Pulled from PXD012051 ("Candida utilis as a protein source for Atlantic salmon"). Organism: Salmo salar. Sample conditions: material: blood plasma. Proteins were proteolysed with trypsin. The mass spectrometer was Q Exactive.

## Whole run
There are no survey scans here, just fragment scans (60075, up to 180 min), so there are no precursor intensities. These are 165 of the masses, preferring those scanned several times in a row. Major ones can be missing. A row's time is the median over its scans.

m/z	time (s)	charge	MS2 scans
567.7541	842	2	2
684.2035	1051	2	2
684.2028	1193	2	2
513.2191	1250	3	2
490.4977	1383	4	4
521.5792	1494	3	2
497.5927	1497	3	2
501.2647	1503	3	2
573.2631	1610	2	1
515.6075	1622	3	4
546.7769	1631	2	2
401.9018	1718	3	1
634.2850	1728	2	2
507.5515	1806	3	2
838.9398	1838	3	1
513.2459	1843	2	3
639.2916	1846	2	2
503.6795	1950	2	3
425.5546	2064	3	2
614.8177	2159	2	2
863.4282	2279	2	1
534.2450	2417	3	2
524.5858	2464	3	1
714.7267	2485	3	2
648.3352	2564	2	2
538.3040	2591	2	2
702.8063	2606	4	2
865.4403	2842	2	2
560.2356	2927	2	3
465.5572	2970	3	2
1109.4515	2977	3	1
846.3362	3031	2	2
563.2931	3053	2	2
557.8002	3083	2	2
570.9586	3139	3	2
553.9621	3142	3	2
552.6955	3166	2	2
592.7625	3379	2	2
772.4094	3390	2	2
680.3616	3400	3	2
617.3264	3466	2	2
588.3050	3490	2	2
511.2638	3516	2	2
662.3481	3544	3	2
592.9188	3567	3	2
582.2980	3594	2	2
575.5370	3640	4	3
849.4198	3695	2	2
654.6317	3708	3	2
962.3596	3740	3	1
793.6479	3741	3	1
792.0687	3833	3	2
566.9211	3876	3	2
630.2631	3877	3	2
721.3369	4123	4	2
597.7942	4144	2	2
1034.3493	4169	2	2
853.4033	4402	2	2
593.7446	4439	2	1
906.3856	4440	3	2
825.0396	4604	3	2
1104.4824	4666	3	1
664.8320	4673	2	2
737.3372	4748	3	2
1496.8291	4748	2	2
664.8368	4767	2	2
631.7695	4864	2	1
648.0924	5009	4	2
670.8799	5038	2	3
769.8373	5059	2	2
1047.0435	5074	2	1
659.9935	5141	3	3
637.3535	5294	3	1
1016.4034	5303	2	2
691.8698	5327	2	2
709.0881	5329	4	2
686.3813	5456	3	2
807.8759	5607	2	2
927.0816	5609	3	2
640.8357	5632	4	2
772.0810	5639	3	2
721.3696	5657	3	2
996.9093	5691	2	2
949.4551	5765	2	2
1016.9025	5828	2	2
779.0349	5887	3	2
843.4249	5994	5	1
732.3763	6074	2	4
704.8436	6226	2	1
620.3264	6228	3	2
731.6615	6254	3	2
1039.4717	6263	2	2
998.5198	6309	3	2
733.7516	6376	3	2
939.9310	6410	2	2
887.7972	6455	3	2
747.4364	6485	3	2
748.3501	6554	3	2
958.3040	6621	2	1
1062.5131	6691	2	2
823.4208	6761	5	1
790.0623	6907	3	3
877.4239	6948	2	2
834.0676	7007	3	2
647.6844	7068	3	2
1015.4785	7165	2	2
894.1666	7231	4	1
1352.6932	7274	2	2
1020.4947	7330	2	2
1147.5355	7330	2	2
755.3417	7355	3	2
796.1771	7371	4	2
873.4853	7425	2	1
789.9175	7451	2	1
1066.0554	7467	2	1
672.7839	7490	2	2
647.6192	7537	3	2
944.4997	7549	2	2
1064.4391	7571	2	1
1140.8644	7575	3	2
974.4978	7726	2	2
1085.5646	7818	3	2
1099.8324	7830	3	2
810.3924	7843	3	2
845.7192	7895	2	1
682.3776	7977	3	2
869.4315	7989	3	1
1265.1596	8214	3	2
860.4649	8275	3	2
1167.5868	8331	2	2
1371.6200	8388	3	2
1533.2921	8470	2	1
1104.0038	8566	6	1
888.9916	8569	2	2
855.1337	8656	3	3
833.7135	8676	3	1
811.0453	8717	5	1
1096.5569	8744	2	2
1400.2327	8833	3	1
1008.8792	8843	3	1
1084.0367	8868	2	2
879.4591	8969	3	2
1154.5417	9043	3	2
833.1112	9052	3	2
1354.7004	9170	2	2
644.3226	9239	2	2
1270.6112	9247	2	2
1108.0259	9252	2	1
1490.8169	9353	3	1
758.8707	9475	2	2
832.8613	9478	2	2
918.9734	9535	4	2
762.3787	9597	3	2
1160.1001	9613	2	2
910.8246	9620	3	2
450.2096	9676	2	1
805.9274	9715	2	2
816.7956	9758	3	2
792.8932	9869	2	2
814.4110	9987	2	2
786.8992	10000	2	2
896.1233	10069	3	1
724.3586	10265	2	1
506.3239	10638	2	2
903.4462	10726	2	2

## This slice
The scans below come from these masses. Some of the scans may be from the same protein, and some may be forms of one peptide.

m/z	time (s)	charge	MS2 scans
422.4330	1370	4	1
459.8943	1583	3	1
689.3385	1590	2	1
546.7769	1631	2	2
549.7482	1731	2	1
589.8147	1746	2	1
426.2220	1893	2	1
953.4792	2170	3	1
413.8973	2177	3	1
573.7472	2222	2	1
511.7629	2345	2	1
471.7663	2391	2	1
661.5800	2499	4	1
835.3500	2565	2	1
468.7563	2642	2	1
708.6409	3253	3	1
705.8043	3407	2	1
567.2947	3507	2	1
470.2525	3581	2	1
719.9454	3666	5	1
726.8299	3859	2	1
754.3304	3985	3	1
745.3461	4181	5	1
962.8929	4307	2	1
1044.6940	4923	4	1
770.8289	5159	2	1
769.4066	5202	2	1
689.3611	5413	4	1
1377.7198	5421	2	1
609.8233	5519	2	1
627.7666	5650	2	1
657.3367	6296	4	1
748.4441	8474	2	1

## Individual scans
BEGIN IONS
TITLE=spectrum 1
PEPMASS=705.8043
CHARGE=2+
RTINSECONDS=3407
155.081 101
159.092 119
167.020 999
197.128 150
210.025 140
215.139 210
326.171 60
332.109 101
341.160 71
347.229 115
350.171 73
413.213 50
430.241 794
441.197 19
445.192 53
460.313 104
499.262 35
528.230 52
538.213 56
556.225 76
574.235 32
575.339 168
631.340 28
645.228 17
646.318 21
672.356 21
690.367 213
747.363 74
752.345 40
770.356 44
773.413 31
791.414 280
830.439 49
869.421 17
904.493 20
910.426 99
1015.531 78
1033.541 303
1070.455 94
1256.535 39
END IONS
Assigned peaks: y(4) (430.241), y(6) +TD (646.318), y(7) +T (747.363), y(8) +Y (910.426), y(9) +C(cam) (1070.455), y(10) +W (1256.535), b(2) +GP (155.081), b(3) +W (341.160), y(4)-NH3 (413.213), immonium W (159.092)
Possible identities:
1. GPWC(cam)YTTDPGTR (90%)
From: Plasminogen (LOC106571394, A0A1S3MAB2)

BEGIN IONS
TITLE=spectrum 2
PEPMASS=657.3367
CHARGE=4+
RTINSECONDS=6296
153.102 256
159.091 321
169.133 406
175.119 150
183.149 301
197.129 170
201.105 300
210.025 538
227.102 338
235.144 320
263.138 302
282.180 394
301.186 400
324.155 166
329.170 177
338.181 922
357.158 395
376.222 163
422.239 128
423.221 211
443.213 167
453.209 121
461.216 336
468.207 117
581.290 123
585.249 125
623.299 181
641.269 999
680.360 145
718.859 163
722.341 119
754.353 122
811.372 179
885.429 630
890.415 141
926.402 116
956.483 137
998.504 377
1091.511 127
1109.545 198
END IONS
Assigned peaks: y(3) +PGK (301.186), y(4) +C(cam) (461.216), y(6)++ +PV (329.170), y(8) +PM (885.429), y(8)++ (443.213), b(6) (623.299)
Possible identities:
1. EAPEPVPDSPAIVSAPLAPMPVC(cam)PGK (60%)
From: Alpha-2-HS-glycoprotein 2 (ahsg2, A0A1S3R078), if the peptide is right

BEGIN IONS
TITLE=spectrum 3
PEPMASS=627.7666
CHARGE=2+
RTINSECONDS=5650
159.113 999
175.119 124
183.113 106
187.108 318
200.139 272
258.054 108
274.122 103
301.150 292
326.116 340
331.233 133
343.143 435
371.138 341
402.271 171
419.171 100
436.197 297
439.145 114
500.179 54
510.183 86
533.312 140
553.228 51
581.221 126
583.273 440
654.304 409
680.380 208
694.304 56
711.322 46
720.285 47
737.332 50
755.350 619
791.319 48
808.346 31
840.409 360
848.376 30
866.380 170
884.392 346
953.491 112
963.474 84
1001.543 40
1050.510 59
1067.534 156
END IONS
Assigned peaks: y(1) +R (175.119), y(3) +TC(cam) (436.197), y(5) +AF (654.304), y(6) +T (755.350), y(7) +E (884.392), b(2) +C(cam)N(-nh3) (258.054), b(3) +I (371.138), b(4) +E (500.179), y(3)-NH3 (419.171), y(6)-H2O (737.332), y(7)-H2O (866.380), a(3) (343.143)
Possible identities:
1. C(cam)N(-nh3)IETAFTC(cam)R (75%)
From: Plasminogen (LOC106571394, A0A1S3MAB2), if the peptide is right

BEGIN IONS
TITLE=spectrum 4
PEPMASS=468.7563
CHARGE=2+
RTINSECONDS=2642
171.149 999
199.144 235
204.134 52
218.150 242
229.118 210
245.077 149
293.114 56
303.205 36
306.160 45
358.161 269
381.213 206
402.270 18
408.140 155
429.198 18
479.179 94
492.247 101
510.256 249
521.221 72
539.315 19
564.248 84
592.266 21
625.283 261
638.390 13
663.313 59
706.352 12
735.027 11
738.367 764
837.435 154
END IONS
Assigned peaks: y(2) +AK (218.150), y(3) +Y (381.213), y(4) +E (510.256), y(5) +D (625.283), y(6) +L (738.367), y(7) +V (837.435), b(2) +VV (199.144), y(4)-H2O (492.247), a(2) (171.149), int. LD (229.118), int. DE (245.077), int. EY (293.114), int. LDE (358.161), int. DEY (408.140), int. DEYA (479.179), int. LDEY (521.221)
Possible identities:
1. VVLDEYAK (99%)
From: Plasminogen (LOC106571394, A0A1S3MAB2)

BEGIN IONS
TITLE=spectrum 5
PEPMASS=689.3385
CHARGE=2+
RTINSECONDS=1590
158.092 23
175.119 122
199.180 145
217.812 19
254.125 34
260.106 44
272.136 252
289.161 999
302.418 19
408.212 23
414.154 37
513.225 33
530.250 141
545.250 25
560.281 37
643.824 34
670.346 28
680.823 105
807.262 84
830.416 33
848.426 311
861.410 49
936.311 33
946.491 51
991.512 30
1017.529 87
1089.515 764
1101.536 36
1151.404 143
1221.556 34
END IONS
Assigned peaks: y(1) +R (175.119), y(2) +N (289.161), y(7) (848.426), b(2) +VC(cam) (260.106), b(4) +NR (530.250), b(7) +PAY (861.410), b(9) +LD (1089.515), y(1)-NH3 (158.092), y(2)-NH3 (272.136), y(7)-H2O (830.416), y(9)-NH3 (1101.536), b(4)-NH3 (513.225), prec-NH3++ (680.823)
Possible identities:
1. VC(cam)NRPAYLDNR (99%)
From: Plasminogen (LOC106571394, A0A1S3MAB2)

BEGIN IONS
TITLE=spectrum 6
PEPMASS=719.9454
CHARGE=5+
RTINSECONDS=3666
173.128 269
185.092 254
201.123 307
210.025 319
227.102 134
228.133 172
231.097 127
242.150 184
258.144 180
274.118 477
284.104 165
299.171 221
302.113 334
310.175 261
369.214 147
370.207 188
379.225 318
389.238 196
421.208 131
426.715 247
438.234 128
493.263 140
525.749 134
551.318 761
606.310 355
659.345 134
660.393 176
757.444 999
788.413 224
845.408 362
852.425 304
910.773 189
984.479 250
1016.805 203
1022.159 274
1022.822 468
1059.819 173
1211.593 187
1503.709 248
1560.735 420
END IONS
Assigned peaks: y(3) +LEK (389.238), y(6) +SAL (660.393), y(7) +P (757.444), y(7)++ (379.225), y(14)++ (788.413), y(26)+++ (1022.159), b(2) +IS (201.123), y(2)-H2O (258.144), a(2) (173.128), int. IPSA (369.214)
Possible identities:
1. ISTTEN(deam)GYTC(cam)QHWNAQKPHNHGYIPSALLEK (45%)
2. ISTTENGYTC(cam)QHWN(deam)AQKPHNHGYIPSALLEK (5%)
The peaks do not settle the modification site.
From: Plasminogen (LOC106571394, A0A1S3MAB2), if the peptide is right

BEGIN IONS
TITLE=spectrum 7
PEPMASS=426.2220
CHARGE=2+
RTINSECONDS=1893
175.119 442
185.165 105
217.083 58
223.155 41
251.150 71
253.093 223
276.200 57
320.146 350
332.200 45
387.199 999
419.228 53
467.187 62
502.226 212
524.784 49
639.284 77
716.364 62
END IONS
Assigned peaks: y(1) +R (175.119), y(3) +PD (387.199), y(4) +D (502.226), y(5) +H (639.284), y(5)++ (320.146), a(2) (185.165), int. LH-CO (223.155), int. LH (251.150), int. HD (253.093)
Possible identities:
1. VLHDPDR (98%)
From: Alpha-2-HS-glycoprotein 2 (ahsg2, A0A1S3R078)

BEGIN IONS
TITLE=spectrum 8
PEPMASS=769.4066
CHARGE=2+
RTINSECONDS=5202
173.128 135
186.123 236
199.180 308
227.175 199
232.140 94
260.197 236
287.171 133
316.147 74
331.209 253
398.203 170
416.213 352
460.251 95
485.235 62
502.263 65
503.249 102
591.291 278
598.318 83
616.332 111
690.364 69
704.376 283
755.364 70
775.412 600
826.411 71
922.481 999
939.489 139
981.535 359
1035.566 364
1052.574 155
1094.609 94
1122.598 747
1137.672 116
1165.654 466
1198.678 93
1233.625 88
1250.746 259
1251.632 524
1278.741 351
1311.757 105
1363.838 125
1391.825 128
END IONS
Assigned peaks: y(2) +GR (232.140), y(3) +V (331.209), y(4) +E (460.251), y(5) +M (591.291), y(6) +I (704.376), y(7) +A (775.412), y(8) +F (922.481), y(9) +L (1035.566), y(10) +S (1122.598), y(11) +E (1251.632), y(12)++ +K (690.364), b(3) +TGK (287.171), b(4) +E (416.213), b(5) +S (503.249), b(6) +L (616.332), y(11)-H2O (1233.625), b(4)-H2O (398.203), b(5)-H2O (485.235), b(6)-H2O (598.318), int. GK (186.123)
Possible identities:
1. TGKESLFAIMEVGR (99%)
From: Alpha-2-HS-glycoprotein 2 (ahsg2, A0A1S3R078)
Likely also present: LILGPDRTDIALLK, 2+, precursor 769.47. Ions: b(2) (227.175), y(2) (260.197), b(9) (981.535), b(11) (1165.654), y(11) (1198.678), b(12) (1278.741), y(12) (1311.757), b(13) (1391.825)

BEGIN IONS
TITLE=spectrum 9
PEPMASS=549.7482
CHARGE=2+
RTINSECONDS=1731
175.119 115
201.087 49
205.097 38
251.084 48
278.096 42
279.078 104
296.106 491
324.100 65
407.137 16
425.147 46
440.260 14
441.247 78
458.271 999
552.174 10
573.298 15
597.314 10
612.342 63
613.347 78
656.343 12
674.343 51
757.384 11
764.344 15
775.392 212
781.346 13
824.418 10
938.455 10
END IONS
Assigned peaks: y(1) +R (175.119), y(4) +PSV (458.271), y(5) +D (573.298), y(6) +T (674.343), y(7) +T (775.392), y(8) +Y (938.455), b(2) +C(cam)Y (324.100), b(3) +T (425.147), y(4)-H2O (440.260), y(4)-NH3 (441.247), y(7)-H2O (757.384), b(3)-H2O (407.137), a(2) (296.106)
Possible identities:
1. C(cam)YTTDPSVR (99%)
From: Plasminogen (LOC106571394, A0A1S3MAB2)

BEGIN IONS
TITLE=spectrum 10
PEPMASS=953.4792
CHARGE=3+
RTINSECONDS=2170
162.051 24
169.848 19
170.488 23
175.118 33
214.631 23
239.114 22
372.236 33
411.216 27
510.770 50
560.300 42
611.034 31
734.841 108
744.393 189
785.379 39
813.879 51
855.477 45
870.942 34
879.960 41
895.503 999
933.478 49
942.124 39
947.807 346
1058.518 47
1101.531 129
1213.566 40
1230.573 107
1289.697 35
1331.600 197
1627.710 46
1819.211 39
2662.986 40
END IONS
Assigned peaks: y(1) +R (175.118), y(6) (744.393), y(10) (1101.531), y(11) +E (1230.573), y(12) +T (1331.600), y(13)++ +H (734.841), y(14)++ +T (785.379), y(15)++ +G (813.879), b(3) +SKR (372.236), b(9)++ (510.770), b(10)++ +V (560.300), b(12) +LG (1289.697), y(11)-NH3 (1213.566), b(16)-NH3++ (870.942), prec-NH3+++ (947.807), int. TH (239.114)
Possible identities:
1. SKRPSAYMVVLGTHTEGGNEPSKQER (90%)
From: Plasminogen (LOC106571394, A0A1S3MAB2)

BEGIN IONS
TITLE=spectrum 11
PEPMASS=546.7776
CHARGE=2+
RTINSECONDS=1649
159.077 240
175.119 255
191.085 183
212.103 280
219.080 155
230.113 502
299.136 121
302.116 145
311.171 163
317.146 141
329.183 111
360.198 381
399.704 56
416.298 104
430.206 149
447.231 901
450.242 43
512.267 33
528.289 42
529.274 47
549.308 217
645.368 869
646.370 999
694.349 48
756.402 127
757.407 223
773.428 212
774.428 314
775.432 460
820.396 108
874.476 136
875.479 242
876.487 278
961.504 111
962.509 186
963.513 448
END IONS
Assigned peaks: y(1) +R (175.119), y(4) +GGA (360.198), y(5) +S (447.231), y(7) +VV (645.368), y(8) +Q (773.428), y(9) +T (874.476), y(10) +S (961.504), b(2) +MS (219.080), y(5)-NH3 (430.206), y(6)-H2O (528.289), y(6)-NH3 (529.274), y(8)-NH3 (756.402), b(3)-H2O (302.116), a(2) (191.085), int. TQ-H2O (212.103), int. TQ (230.113), int. STQ-H2O (299.136), int. TQV-H2O (311.171), int. STQ (317.146), int. TQV (329.183)
Possible identities:
1. MSTQVVSGGAR (99%)
From: Alpha-2-HS-glycoprotein 2 (ahsg2, A0A1S3R078)

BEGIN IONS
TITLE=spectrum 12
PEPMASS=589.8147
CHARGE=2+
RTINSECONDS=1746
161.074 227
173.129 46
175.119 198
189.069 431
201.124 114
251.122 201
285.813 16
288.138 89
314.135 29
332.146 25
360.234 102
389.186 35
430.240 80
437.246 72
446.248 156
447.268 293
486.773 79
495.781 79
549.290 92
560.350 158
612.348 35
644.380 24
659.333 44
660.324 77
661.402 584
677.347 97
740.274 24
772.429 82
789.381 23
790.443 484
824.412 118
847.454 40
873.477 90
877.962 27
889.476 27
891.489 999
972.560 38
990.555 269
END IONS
Assigned peaks: y(1) +R (175.119), y(3) +GK (360.234), y(4) +S (447.268), y(5) +I (560.350), y(6) +T (661.402), y(7) +E (790.443), y(8) +T (891.489), y(8)++ (446.248), y(9) +V (990.555), y(9)++ (495.781), b(2) +GM (189.069), b(3) +V (288.138), b(4) +T (389.186), y(4)-NH3 (430.240), y(7)-H2O (772.429), y(8)-H2O (873.477), y(8)-H2O++ (437.246), y(9)-H2O++ (486.773), a(2) (161.074), int. VT-CO (173.129), int. VT (201.124), int. TET-H2O (314.135), int. TET (332.146)
Possible identities:
1. GMVTETISGKR (99%)
From: Plasminogen (LOC106571394, A0A1S3MAB2)

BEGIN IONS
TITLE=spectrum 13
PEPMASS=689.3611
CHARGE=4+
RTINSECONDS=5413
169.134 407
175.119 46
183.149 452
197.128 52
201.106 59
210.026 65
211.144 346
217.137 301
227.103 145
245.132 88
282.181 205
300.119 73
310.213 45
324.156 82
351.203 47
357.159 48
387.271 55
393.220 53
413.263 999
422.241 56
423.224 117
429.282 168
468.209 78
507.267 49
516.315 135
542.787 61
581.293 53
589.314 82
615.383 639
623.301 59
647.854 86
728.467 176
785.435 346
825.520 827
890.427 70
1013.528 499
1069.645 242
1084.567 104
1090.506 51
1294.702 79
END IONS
Assigned peaks: y(4) (429.282), y(5) +C(cam) (589.314), y(7) +PV (785.435), y(7)++ (393.220), y(9) +PM (1013.528), y(9)++ (507.267), y(10) +A (1084.567), y(10)++ (542.787), y(12) +PL (1294.702), y(12)++ (647.854), b(6) (623.301), b(11) (1090.506), int. PAI (282.181), int. PDS (300.119), int. PEP (324.156), int. PVC(cam) (357.159), int. PEPV (423.224), int. PDSPA (468.209), int. PDSPAI (581.293)
Possible identities:
1. EAPEPVPDSPAIVSAPLAPMPVC(cam)PGKK (90%)
From: Alpha-2-HS-glycoprotein 2 (ahsg2, A0A1S3R078)

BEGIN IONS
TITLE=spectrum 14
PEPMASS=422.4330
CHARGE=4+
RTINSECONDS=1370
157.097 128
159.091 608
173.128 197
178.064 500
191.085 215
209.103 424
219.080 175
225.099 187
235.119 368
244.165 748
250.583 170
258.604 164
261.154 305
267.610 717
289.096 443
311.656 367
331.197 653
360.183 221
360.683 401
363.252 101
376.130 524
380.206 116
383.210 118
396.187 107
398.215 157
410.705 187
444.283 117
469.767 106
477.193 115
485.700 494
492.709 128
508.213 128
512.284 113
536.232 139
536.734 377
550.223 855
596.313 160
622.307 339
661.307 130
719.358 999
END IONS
Assigned peaks: y(2) +NK (261.154), y(3) +H (398.215), y(5) +HS (622.307), y(5)++ (311.656), y(6) +P (719.358), y(6)++ (360.183), y(7)++ +T (410.705), b(2) +C(cam)Q (289.096), b(3) +S (376.130), y(3)-H2O (380.206), immonium W (159.091)
Possible identities:
1. C(cam)QSWSSMTPHSHNK (99%)
From: Plasminogen (LOC106571394, A0A1S3MAB2)

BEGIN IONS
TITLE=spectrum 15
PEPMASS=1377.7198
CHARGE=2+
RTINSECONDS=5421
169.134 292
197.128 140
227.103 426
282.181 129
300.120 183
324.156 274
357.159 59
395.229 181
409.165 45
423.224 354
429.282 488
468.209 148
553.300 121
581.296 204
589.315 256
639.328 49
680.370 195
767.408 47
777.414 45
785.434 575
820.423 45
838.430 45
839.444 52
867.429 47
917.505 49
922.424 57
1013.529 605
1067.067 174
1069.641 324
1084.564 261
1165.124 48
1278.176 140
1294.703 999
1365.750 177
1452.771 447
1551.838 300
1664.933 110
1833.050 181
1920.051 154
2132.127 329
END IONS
Same neutral mass as scan 13, at another charge and at about the same time. Shared peaks include that scan's y(4), y(5), y(7), y(9), y(10) and y(12).
Assigned peaks: y(4) (429.282), y(5) +C(cam) (589.315), y(7) +PV (785.434), y(9) +PM (1013.529), y(10) +A (1084.564), y(12) +PL (1294.703), y(13) +A (1365.750), y(14) +S (1452.771), y(15) +V (1551.838), y(16) +I (1664.933), y(19) +SPA (1920.051), y(21) +PD (2132.127), b(9) (922.424), int. PV-CO (169.134), int. PV (197.128), int. PE (227.103), int. PAI (282.181), int. PDS (300.120), int. PEP (324.156), int. PVC(cam) (357.159), int. PEPV (423.224), int. PDSPA (468.209), int. PDSPAI (581.296), int. PVC(cam)PGK (639.328)
Possible identities:
1. EAPEPVPDSPAIVSAPLAPMPVC(cam)PGKK (99%)
From: Alpha-2-HS-glycoprotein 2 (ahsg2, A0A1S3R078)

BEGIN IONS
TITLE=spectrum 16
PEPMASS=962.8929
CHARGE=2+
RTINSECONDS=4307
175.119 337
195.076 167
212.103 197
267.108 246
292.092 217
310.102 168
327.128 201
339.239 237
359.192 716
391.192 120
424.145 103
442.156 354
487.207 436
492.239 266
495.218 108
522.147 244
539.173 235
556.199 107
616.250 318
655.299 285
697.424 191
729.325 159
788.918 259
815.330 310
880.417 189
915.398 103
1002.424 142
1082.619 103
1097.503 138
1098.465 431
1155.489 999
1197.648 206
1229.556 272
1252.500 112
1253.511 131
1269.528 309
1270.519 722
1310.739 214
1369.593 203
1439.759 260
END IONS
Assigned peaks: y(1) +R (175.119), y(3) +TD (391.192), y(4) +T (492.239), y(5) +Y (655.299), y(6) +C(cam) (815.330), y(8) +PW (1098.465), y(9) +G (1155.489), y(10) +N(deam) (1270.519), y(11) +V (1369.593), b(2) +NP (212.103), b(3) +D (327.128), b(5) +ND (556.199), y(10)-H2O (1252.500), b(2)-NH3 (195.076), b(3)-NH3 (310.102), b(4)-NH3 (424.145), b(5)-NH3 (539.173), int. PDND (442.156), y(10)-H2O isotope (1253.511)
Possible identities:
1. NPDNDVN(deam)GPWC(cam)YTTDR (98%)
From: Plasminogen (LOC106571394, A0A1S3MAB2)

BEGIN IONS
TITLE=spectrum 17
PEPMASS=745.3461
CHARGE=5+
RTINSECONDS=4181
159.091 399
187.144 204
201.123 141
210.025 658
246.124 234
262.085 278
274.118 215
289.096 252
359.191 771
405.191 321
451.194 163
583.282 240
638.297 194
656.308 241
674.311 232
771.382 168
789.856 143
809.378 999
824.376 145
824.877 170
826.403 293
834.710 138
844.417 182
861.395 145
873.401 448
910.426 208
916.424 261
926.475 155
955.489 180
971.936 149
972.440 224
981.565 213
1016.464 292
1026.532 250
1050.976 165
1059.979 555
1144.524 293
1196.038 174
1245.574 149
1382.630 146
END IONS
Assigned peaks: y(3) +PDK (359.191), y(5) +SH (583.282), y(7) +PE (809.378), y(7)++ (405.191), y(8) +T (910.426), y(10) +SF (1144.524), y(11) +T (1245.574), y(12) +H (1382.630), y(14)++ +HQ (824.376), y(16)++ +SP (916.424), y(21)++ (1196.038), b(7) (674.311), b(9) +LG (844.417), y(17)-NH3++ (971.936), y(19)-NH3++ (1050.976), b(7)-H2O (656.308), b(9)-H2O (826.403), b(11)-H2O (1026.532), int. TV (201.123), int. SW-CO (246.124), int. TC(cam) (262.085), int. SW (274.118), int. C(cam)Q (289.096), int. PESH (451.194), immonium W (159.091), y(14)++ isotope (824.877), y(17)-NH3++ isotope (972.440)
Possible identities:
1. GPTSMTVLGVTC(cam)QSWSAQSPHQHTSFTPESHPDK (90%)
From: Plasminogen (LOC106571394, A0A1S3MAB2)

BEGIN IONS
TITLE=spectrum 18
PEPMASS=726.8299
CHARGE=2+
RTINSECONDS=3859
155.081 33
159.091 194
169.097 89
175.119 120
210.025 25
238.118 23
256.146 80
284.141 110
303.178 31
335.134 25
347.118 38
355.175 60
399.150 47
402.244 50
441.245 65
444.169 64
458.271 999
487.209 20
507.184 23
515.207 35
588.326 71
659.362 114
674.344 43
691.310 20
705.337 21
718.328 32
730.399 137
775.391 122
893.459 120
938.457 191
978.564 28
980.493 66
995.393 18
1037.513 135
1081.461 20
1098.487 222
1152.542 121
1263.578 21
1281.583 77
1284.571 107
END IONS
Compared with scan 9, the neutral mass is about 354.16 Da heavier. Recurring here: scan 9's y(1), y(4), y(6), y(7) and y(8).
Assigned peaks: y(1) +R (175.119), y(4) +PSV (458.271), y(6) +TD (674.344), y(7) +T (775.391), y(8) +Y (938.457), y(9) +C(cam) (1098.487), y(10) +W (1284.571), y(11)++ +P (691.310), b(2) +AP (169.097), b(3) +W (355.175), b(4) +C(cam) (515.207), b(8) (995.393), y(4)-NH3 (441.245), y(9)-NH3 (1081.461), a(4) (487.209), int. PW-CO (256.146), int. PW (284.141), int. WC(cam) (347.118), int. PWC(cam) (444.169), immonium W (159.091)
Possible identities:
1. APWC(cam)YTTDPSVR (99%)
From: Plasminogen (LOC106571394, A0A1S3MAB2)

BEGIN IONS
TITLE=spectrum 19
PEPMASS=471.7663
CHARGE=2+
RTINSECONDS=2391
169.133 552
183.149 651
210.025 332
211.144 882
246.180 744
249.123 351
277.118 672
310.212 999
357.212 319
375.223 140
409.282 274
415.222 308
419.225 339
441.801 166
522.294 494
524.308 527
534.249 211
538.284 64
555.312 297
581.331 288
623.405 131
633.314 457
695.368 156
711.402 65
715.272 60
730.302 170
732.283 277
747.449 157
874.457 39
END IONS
Assigned peaks: y(4) (534.249), y(5) +V (633.314), y(7)++ +PV (415.222), b(2) +LP (211.144), b(3) +V (310.212), b(4) +V (409.282), a(2) (183.149)
Possible identities:
1. LPVVEETR (90%)
From: Phospholipase DDHD1 isoform X1 (LOC106608167, A0ABM3F127)

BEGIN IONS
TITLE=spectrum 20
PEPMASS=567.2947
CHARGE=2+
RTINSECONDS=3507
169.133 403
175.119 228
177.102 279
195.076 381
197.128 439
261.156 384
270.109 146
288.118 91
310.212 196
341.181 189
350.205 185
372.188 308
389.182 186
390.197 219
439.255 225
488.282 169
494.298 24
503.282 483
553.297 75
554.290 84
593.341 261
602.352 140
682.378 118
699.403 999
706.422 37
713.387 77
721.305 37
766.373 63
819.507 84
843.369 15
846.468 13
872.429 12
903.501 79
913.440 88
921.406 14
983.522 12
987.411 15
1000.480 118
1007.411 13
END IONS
Assigned peaks: y(2) +NK (261.156), y(3) +E (390.197), y(4) +I (503.282), y(5) +V (602.352), y(6) +P (699.403), y(6)++ (350.205), y(7) +F (846.468), y(8) +G (903.501), b(3) +ETG (288.118), y(3)-H2O (372.188), y(6)-NH3 (682.378), b(3)-H2O (270.109), int. PV-CO (169.133), int. PV (197.128), int. PVI (310.212), int. PVIE (439.255), int. PVIEN (553.297)
Possible identities:
1. ETGFPVIENK (99%)
From: Plasminogen (LOC106571394, A0A1S3MAB2)

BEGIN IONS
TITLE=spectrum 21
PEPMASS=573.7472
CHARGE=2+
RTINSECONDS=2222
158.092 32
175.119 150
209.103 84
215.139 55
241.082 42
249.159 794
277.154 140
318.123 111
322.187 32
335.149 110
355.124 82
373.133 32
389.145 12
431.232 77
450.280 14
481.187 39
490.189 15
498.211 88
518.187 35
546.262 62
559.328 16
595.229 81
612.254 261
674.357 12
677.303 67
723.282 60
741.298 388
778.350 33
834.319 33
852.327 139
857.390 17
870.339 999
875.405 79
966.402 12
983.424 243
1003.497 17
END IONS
Assigned peaks: y(1) +R (175.119), y(2) +C(cam) (335.149), y(3) +Y (498.211), y(4) +N (612.254), y(5) +E (741.298), y(6) +E (870.339), y(7) +L (983.424), b(2) +YL (277.154), y(1)-NH3 (158.092), y(2)-NH3 (318.123), y(3)-NH3 (481.187), y(4)-NH3 (595.229), y(5)-H2O (723.282), y(6)-H2O (852.327), y(7)-NH3 (966.402), a(2) (249.159), int. EEN-H2O (355.124), int. EEN (373.133)
Possible identities:
1. YLEENYC(cam)R (99%)
From: Plasminogen (LOC106571394, A0A1S3MAB2)
Likely also present: AHISFC(cam)PTMDQQRK, 3+, precursor 573.61. Ions: b(2) (209.103), b(3) (322.187), y(4) (559.328), y(5) (674.357), y(8) (1003.497)

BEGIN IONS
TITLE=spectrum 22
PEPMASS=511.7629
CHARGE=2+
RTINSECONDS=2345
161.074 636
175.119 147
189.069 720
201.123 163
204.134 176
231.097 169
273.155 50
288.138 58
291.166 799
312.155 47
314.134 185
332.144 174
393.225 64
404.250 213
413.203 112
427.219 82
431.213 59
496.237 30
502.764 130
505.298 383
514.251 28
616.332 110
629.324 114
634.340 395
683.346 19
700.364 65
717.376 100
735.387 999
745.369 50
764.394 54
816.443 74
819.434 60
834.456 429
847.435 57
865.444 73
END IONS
Against scan 12, the neutral mass is about 156.10 Da lighter. The peaks in common include scan 12's b(2) and b(3). Moved by the same mass: that scan's y(3) to 204.134 (y(2) here), y(4) to 291.166 (y(3) here), y(5) to 404.250 (y(4) here), y(6) to 505.298 (y(5) here), y(7) to 634.340 (y(6) here).
Assigned peaks: y(2) +GK (204.134), y(3) +S (291.166), y(4) +I (404.250), y(5) +T (505.298), y(6) +E (634.340), y(7) +T (735.387), y(8) +V (834.456), b(2) +GM (189.069), b(3) +V (288.138), y(3)-H2O (273.155), y(6)-H2O (616.332), y(7)-H2O (717.376), y(8)-H2O (816.443), a(2) (161.074), int. VT (201.123), int. TE (231.097), int. TET-H2O (314.134), int. TET (332.144), int. VTET (431.213)
Possible identities:
1. GMVTETISGK (99%)
From: Plasminogen (LOC106571394, A0A1S3MAB2)
Likely also present: RTELEAFR, 2+, precursor 511.28. Ions: y(1) (175.119), y(3) (393.225), b(5) (629.324), b(6) (700.364), y(6) (764.394), b(7) (847.435), y(7) (865.444)

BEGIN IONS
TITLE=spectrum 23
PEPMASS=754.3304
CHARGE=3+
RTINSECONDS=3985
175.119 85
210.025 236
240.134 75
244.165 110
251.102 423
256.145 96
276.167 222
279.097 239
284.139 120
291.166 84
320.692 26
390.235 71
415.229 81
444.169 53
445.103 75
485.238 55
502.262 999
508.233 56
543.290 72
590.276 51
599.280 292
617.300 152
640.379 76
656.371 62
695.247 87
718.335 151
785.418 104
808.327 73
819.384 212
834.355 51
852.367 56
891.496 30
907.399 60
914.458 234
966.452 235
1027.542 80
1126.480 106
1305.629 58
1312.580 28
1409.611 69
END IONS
Assigned peaks: y(1) +R (175.119), y(2) +T (276.167), y(4) +PE (502.262), y(6) +TD (718.335), y(7) +T (819.384), y(8) +F (966.452), y(9) +C(cam) (1126.480), y(11) +PW (1409.611), b(7) (852.367), y(4)-NH3 (485.238), y(5)-H2O (599.280), b(7)-H2O (834.355), int. PW-CO (256.145), int. PW (284.139), int. PWC(cam) (444.169)
Possible identities:
1. NPDHEKMPWC(cam)FTTDPETR (99%)
From: Plasminogen (LOC106571394, A0A1S3MAB2)

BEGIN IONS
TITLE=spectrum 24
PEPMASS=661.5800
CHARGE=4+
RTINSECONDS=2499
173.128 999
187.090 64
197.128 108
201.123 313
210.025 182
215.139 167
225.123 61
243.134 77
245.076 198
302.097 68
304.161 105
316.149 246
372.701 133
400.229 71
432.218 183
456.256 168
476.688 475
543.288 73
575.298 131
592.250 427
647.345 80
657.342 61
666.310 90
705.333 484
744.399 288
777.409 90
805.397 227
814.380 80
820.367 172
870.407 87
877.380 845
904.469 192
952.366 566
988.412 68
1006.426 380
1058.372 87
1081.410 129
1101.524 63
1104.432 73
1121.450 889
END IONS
Assigned peaks: y(2) +ER (304.161), y(3) +Q (432.218), y(5) +SK (647.345), y(6) +P (744.399), y(6)++ (372.701), y(10) (1101.524), y(12)++ +TE (666.310), y(16)++ (870.407), b(7) (805.397), b(8) +V (904.469), y(4)-NH3 (543.288), a(7) (777.409)
Possible identities:
1. RPSAYMVVLGTHTEGGNEPSKQER (90%)
From: Plasminogen (LOC106571394, A0A1S3MAB2)
Likely also present: SLDEGDIC(cam)QER, 2+, precursor 661.29. Ions: b(2) (201.123), b(3) (316.149), y(4) (592.250), y(5) (705.333), y(7) (877.380), y(8) (1006.426), y(9) (1121.450)

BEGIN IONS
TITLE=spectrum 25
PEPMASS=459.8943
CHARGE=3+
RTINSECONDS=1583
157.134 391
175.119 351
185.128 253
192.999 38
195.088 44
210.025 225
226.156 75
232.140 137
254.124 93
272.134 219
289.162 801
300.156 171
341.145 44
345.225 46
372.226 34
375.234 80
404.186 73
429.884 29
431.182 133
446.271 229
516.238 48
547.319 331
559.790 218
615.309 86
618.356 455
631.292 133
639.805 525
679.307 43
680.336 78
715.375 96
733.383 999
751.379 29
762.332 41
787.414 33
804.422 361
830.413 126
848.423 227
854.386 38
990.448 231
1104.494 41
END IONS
The same neutral mass as scan 5, in a different charge state and at about the same time. Shared peaks include that scan's y(1), y(2) and y(7).
Assigned peaks: y(1) +R (175.119), y(2) +N (289.162), y(3) +D (404.186), y(5) +YL (680.336), y(6) +A (751.379), y(7) +P (848.423), y(9)++ +NR (559.790), y(10)++ +C(cam) (639.805), y(2)-NH3 (272.134), y(7)-H2O (830.413), y(10)-NH3++ (631.292), int. C(cam)NR (431.182)
Possible identities:
1. VC(cam)NRPAYLDNR (99%)
From: Plasminogen (LOC106571394, A0A1S3MAB2)

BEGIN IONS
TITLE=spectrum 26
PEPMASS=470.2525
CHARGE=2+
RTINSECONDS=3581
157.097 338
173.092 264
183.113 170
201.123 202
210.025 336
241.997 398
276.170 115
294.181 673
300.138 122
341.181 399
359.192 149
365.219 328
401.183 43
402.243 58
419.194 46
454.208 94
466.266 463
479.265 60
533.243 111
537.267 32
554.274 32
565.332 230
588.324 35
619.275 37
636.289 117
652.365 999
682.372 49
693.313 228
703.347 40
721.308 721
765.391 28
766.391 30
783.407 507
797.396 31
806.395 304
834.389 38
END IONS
Assigned peaks: y(2) +FK (294.181), y(3) +A (365.219), y(4) +T (466.266), y(5) +V (565.332), y(6) +S (652.365), y(7) +M (783.407), b(2) +GV (157.097), y(2)-H2O (276.170), y(7)-H2O (765.391), int. TA (173.092), int. VT-H2O (183.113), int. VT (201.123), int. SVTA (359.192), int. MSVT (419.194)
Possible identities:
1. GVMSVTAFK (99%)
From: Alpha-2-HS-glycoprotein 2 (ahsg2, A0A1S3R078)

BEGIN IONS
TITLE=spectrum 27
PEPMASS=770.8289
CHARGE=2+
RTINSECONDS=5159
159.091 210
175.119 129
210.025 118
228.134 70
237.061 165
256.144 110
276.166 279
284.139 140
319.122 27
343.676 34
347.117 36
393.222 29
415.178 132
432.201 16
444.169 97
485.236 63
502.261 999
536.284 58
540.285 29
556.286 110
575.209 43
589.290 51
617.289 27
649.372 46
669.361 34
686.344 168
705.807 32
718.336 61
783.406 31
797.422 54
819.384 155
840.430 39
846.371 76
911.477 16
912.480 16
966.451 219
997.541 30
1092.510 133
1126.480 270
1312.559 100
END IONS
Relative to scan 23, this peptide measures about 720.33 Da lighter. Shared peaks include scan 23's y(1), y(2), y(4), y(6), y(7), y(8) and y(9).
Assigned peaks: y(1) +R (175.119), y(2) +T (276.166), y(4) +PE (502.261), y(5) +D (617.289), y(6) +T (718.336), y(7) +T (819.384), y(8) +F (966.451), y(9) +C(cam) (1126.480), y(10) +W (1312.559), b(3) +MPW (415.178), b(4) +C(cam) (575.209), y(4)-NH3 (485.236), int. PW-CO (256.144), int. PW (284.139), int. WC(cam)-CO (319.122), int. WC(cam) (347.117), int. PWC(cam) (444.169), immonium W (159.091)
Possible identities:
1. MPWC(cam)FTTDPETR (99%)
From: Plasminogen (LOC106571394, A0A1S3MAB2)

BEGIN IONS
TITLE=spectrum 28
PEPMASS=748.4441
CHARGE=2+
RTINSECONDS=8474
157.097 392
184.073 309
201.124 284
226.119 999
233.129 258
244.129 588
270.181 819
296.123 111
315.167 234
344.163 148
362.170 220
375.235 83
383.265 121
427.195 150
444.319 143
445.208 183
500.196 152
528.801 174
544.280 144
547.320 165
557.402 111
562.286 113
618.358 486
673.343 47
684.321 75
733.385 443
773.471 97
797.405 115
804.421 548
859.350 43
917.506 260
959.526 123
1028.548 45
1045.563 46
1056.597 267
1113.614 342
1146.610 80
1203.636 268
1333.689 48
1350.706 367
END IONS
Assigned peaks: y(4) (444.319), y(5) +I (557.402), y(7) +TD (773.471), y(10) +PGE (1056.597), y(10)++ (528.801), y(11) +G (1113.614), b(1) +(carb)-L (157.097), b(2) +I (270.181), b(3) +L (383.265), int. PGETD (500.196)
Possible identities:
1. (carb)-LILGPGETDIALLK (90%)
From: Plasminogen (LOC106571394, A0A1S3MAB2)

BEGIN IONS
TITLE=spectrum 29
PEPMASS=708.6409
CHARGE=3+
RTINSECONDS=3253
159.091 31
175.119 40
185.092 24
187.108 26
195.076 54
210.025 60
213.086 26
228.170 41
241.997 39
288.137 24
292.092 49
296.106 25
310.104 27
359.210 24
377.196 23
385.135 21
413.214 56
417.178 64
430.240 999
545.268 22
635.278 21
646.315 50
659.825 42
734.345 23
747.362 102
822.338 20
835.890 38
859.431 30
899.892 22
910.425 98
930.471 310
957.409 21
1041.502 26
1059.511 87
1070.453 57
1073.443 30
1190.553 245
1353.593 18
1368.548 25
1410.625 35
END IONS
Relative to scan 1, this peptide measures about 713.31 Da heavier. The peaks in common include scan 1's y(4), y(6), y(7), y(8) and y(9).
Assigned peaks: y(1) +R (175.119), y(4) +PGT (430.240), y(5) +D (545.268), y(6) +T (646.315), y(7) +T (747.362), y(8) +Y (910.425), y(9) +C(cam) (1070.453), y(11) +PW (1353.593), y(12) +G (1410.625), y(4)-NH3 (413.214), b(2)-NH3 (195.076), b(3)-NH3 (310.104), int. PD-CO (185.092), int. PD (213.086), int. PDGD (385.135), immonium W (159.091)
Possible identities:
1. NPDGDSKGPWC(cam)YTTDPGTR (99%)
From: Plasminogen (LOC106571394, A0A1S3MAB2)

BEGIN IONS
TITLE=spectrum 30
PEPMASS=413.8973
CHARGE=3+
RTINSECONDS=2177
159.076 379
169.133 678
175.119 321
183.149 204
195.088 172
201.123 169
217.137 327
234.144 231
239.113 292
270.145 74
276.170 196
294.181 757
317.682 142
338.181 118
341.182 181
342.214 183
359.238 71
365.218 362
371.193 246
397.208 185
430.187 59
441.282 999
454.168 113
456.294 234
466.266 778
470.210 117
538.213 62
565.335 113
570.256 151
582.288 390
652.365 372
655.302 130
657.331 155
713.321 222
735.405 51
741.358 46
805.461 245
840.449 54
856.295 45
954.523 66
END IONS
Relative to scan 26, the neutral mass is about 300.18 Da heavier. Shared peaks include scan 26's y(2), y(3), y(4), y(5) and y(6).
Assigned peaks: y(2) +FK (294.181), y(3) +A (365.218), y(4) +T (466.266), y(5) +V (565.335), y(6) +S (652.365), b(4) (342.214), b(5) +V (441.282), b(7)++ +M(ox)S (338.181), y(2)-H2O (276.170), y(6)-H2O++ (317.682), y(7)-CH4SO (735.405), int. VT (201.123)
Possible identities:
1. KVGGVM(ox)SVTAFK (99%)
From: Alpha-2-HS-glycoprotein 2 (ahsg2, A0A1S3R078)

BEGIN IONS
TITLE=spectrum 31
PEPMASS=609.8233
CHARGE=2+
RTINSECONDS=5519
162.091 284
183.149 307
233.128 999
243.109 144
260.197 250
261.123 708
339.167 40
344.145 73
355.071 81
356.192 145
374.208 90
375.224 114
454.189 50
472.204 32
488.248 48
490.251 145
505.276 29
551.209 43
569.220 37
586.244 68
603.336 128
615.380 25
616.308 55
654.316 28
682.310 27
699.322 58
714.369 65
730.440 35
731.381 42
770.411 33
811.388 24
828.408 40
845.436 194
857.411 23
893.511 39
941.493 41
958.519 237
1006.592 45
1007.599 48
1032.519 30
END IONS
Assigned peaks: y(2) +IK (260.197), y(3) +D (375.224), y(4) +D (490.251), y(5) +I (603.336), y(7) +NQ (845.436), y(8) +L (958.519), b(2) +(+26)-YA (261.123), b(3) +L (374.208), b(4) +N (488.248), b(5) +Q (616.308), y(6)-NH3 (714.369), y(7)-NH3 (828.408), y(8)-NH3 (941.493), a(1) (162.091), a(2) (233.128), int. NQ (243.109), int. IDD (344.145), int. LNQ (356.192), int. QIDD (472.204)
Possible identities:
1. (+26)-YALNQIDDIK (85%)
From: Alpha-2-HS-glycoprotein 2 (ahsg2, A0A1S3R078)

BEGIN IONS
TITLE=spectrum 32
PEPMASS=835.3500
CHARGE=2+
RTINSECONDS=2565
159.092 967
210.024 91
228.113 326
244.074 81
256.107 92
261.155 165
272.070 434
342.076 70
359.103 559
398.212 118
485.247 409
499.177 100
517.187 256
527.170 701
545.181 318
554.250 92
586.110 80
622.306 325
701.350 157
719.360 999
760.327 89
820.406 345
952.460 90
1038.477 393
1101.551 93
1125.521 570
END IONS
Against scan 14, the neutral mass is about 17.02 Da lighter. The peaks in common include that scan's y(2), y(3), y(5) and y(6). Shifted by that mass: scan 14's b(3) to 359.103.
Assigned peaks: y(2) +NK (261.155), y(3) +H (398.212), y(4) +S (485.247), y(5) +H (622.306), y(6) +P (719.360), y(7) +T (820.406), y(9) +SM (1038.477), b(2) +C(cam)Q(-nh3) (272.070), b(3) +S (359.103), b(4) +W (545.181), y(6)-H2O (701.350), y(10)-H2O++ (554.250), b(3)-NH3 (342.076), b(4)-H2O (527.170), a(2) (244.074), a(4) (517.187), immonium W (159.092)
Possible identities:
1. C(cam)Q(-nh3)SWSSMTPHSHNK (75%)
From: Plasminogen (LOC106571394, A0A1S3MAB2), if the peptide is right

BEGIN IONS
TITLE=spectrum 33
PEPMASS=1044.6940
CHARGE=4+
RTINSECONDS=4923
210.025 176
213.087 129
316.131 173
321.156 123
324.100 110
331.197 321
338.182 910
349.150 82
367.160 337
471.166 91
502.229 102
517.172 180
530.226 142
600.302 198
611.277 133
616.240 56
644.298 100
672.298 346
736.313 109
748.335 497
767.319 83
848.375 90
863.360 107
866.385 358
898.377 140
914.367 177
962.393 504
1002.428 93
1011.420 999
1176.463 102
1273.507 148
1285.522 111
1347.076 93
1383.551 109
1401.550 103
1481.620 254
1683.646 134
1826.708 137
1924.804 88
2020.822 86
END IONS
Assigned peaks: y(2) +YR (338.182), y(5) +GTD (611.277), y(6) +H (748.335), y(7) +D (863.360), y(10) +C(cam)YV (1285.522), y(15) (1826.708), y(16)++ +P (962.393), y(17) +P (2020.822), b(2) +WE (316.131), b(5) +YC(cam)K (767.319), b(6) +V (866.385), b(12) (1481.620), y(2)-NH3 (321.156), b(6)-H2O (848.375), int. PD (213.087), int. YC(cam) (324.100), int. PGPD (367.160), int. PSC(cam)GD (517.172), int. PGPDY (530.226), int. PSC(cam)GDV (616.240)
Possible identities:
1. WEYC(cam)KVPSC(cam)GDVPGPDYAAPPPAEEDC(cam)YVDHGTDYR as its M+3 isotope (90%)
From: Plasminogen (LOC106571394, A0A1S3MAB2)

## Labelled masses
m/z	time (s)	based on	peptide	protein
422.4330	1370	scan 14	C(cam)QSWSSMTPHSHNK	Plasminogen (A0A1S3MAB2)
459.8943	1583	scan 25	VC(cam)NRPAYLDNR	Plasminogen (A0A1S3MAB2)
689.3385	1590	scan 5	VC(cam)NRPAYLDNR	Plasminogen (A0A1S3MAB2)
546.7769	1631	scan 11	MSTQVVSGGAR	ahsg2
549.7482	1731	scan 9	C(cam)YTTDPSVR	Plasminogen (A0A1S3MAB2)
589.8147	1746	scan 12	GMVTETISGKR	Plasminogen (A0A1S3MAB2)
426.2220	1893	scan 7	VLHDPDR	ahsg2
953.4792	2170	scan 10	SKRPSAYMVVLGTHTEGGNEPSKQER	Plasminogen (A0A1S3MAB2)
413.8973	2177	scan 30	KVGGVM(ox)SVTAFK	ahsg2
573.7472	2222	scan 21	YLEENYC(cam)R	Plasminogen (A0A1S3MAB2)
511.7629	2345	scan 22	GMVTETISGK	Plasminogen (A0A1S3MAB2)
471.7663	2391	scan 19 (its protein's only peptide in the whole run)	LPVVEETR	Phospholipase DDHD1 isoform X1 (A0ABM3F127) (rests on one peptide)
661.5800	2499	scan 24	RPSAYMVVLGTHTEGGNEPSKQER	Plasminogen (A0A1S3MAB2)
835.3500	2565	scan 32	C(cam)Q(-nh3)SWSSMTPHSHNK (uncertain)	Plasminogen (A0A1S3MAB2), if the peptide is right
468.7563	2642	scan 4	VVLDEYAK	Plasminogen (A0A1S3MAB2)
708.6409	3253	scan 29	NPDGDSKGPWC(cam)YTTDPGTR	Plasminogen (A0A1S3MAB2)
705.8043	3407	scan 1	GPWC(cam)YTTDPGTR	Plasminogen (A0A1S3MAB2)
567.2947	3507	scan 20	ETGFPVIENK	Plasminogen (A0A1S3MAB2)
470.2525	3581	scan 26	GVMSVTAFK	ahsg2
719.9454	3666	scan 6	ISTTEN(deam)GYTC(cam)QHWNAQKPHNHGYIPSALLEK (only a guess)	Plasminogen (A0A1S3MAB2), if the peptide is right
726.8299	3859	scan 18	APWC(cam)YTTDPSVR	Plasminogen (A0A1S3MAB2)
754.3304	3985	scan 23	NPDHEKMPWC(cam)FTTDPETR	Plasminogen (A0A1S3MAB2)
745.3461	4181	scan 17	GPTSMTVLGVTC(cam)QSWSAQSPHQHTSFTPESHPDK	Plasminogen (A0A1S3MAB2)
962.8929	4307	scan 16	NPDNDVN(deam)GPWC(cam)YTTDR	Plasminogen (A0A1S3MAB2)
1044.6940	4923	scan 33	WEYC(cam)KVPSC(cam)GDVPGPDYAAPPPAEEDC(cam)YVDHGTDYR as its M+3 isotope	Plasminogen (A0A1S3MAB2)
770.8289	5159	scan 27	MPWC(cam)FTTDPETR	Plasminogen (A0A1S3MAB2)
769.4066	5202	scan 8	TGKESLFAIMEVGR	ahsg2
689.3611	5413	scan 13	EAPEPVPDSPAIVSAPLAPMPVC(cam)PGKK	ahsg2
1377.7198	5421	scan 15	EAPEPVPDSPAIVSAPLAPMPVC(cam)PGKK	ahsg2
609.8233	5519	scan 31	(+26)-YALNQIDDIK	ahsg2
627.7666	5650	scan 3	C(cam)N(-nh3)IETAFTC(cam)R (uncertain)	Plasminogen (A0A1S3MAB2), if the peptide is right
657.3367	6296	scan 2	EAPEPVPDSPAIVSAPLAPMPVC(cam)PGK (uncertain)	ahsg2, if the peptide is right
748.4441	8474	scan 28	(carb)-LILGPGETDIALLK	Plasminogen (A0A1S3MAB2)

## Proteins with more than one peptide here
- Scans 1, 4, 5, 9, 10, 12, 14, 16, 17, 18, 20, 21, 22, 23, 24, 25, 27, 28, 29 and 33: 19 peptides of Plasminogen (LOC106571394, A0A1S3MAB2). These scans cover residues 20-27, 154-172, 228-235, 326-404, 427-438, 488-521, 530-545, 622-647, 652-665 and 713-733 of its 806 residues. Scans 3, 6 and 32 may belong here too.
- Scans 7, 8, 11, 13, 15, 26, 30 and 31: 7 peptides of Alpha-2-HS-glycoprotein 2 (ahsg2, A0A1S3R078). These scans cover residues 57-66, 119-130, 170-194, 286-292 and 349-375 of its 378 residues. Scan 2 may belong here too.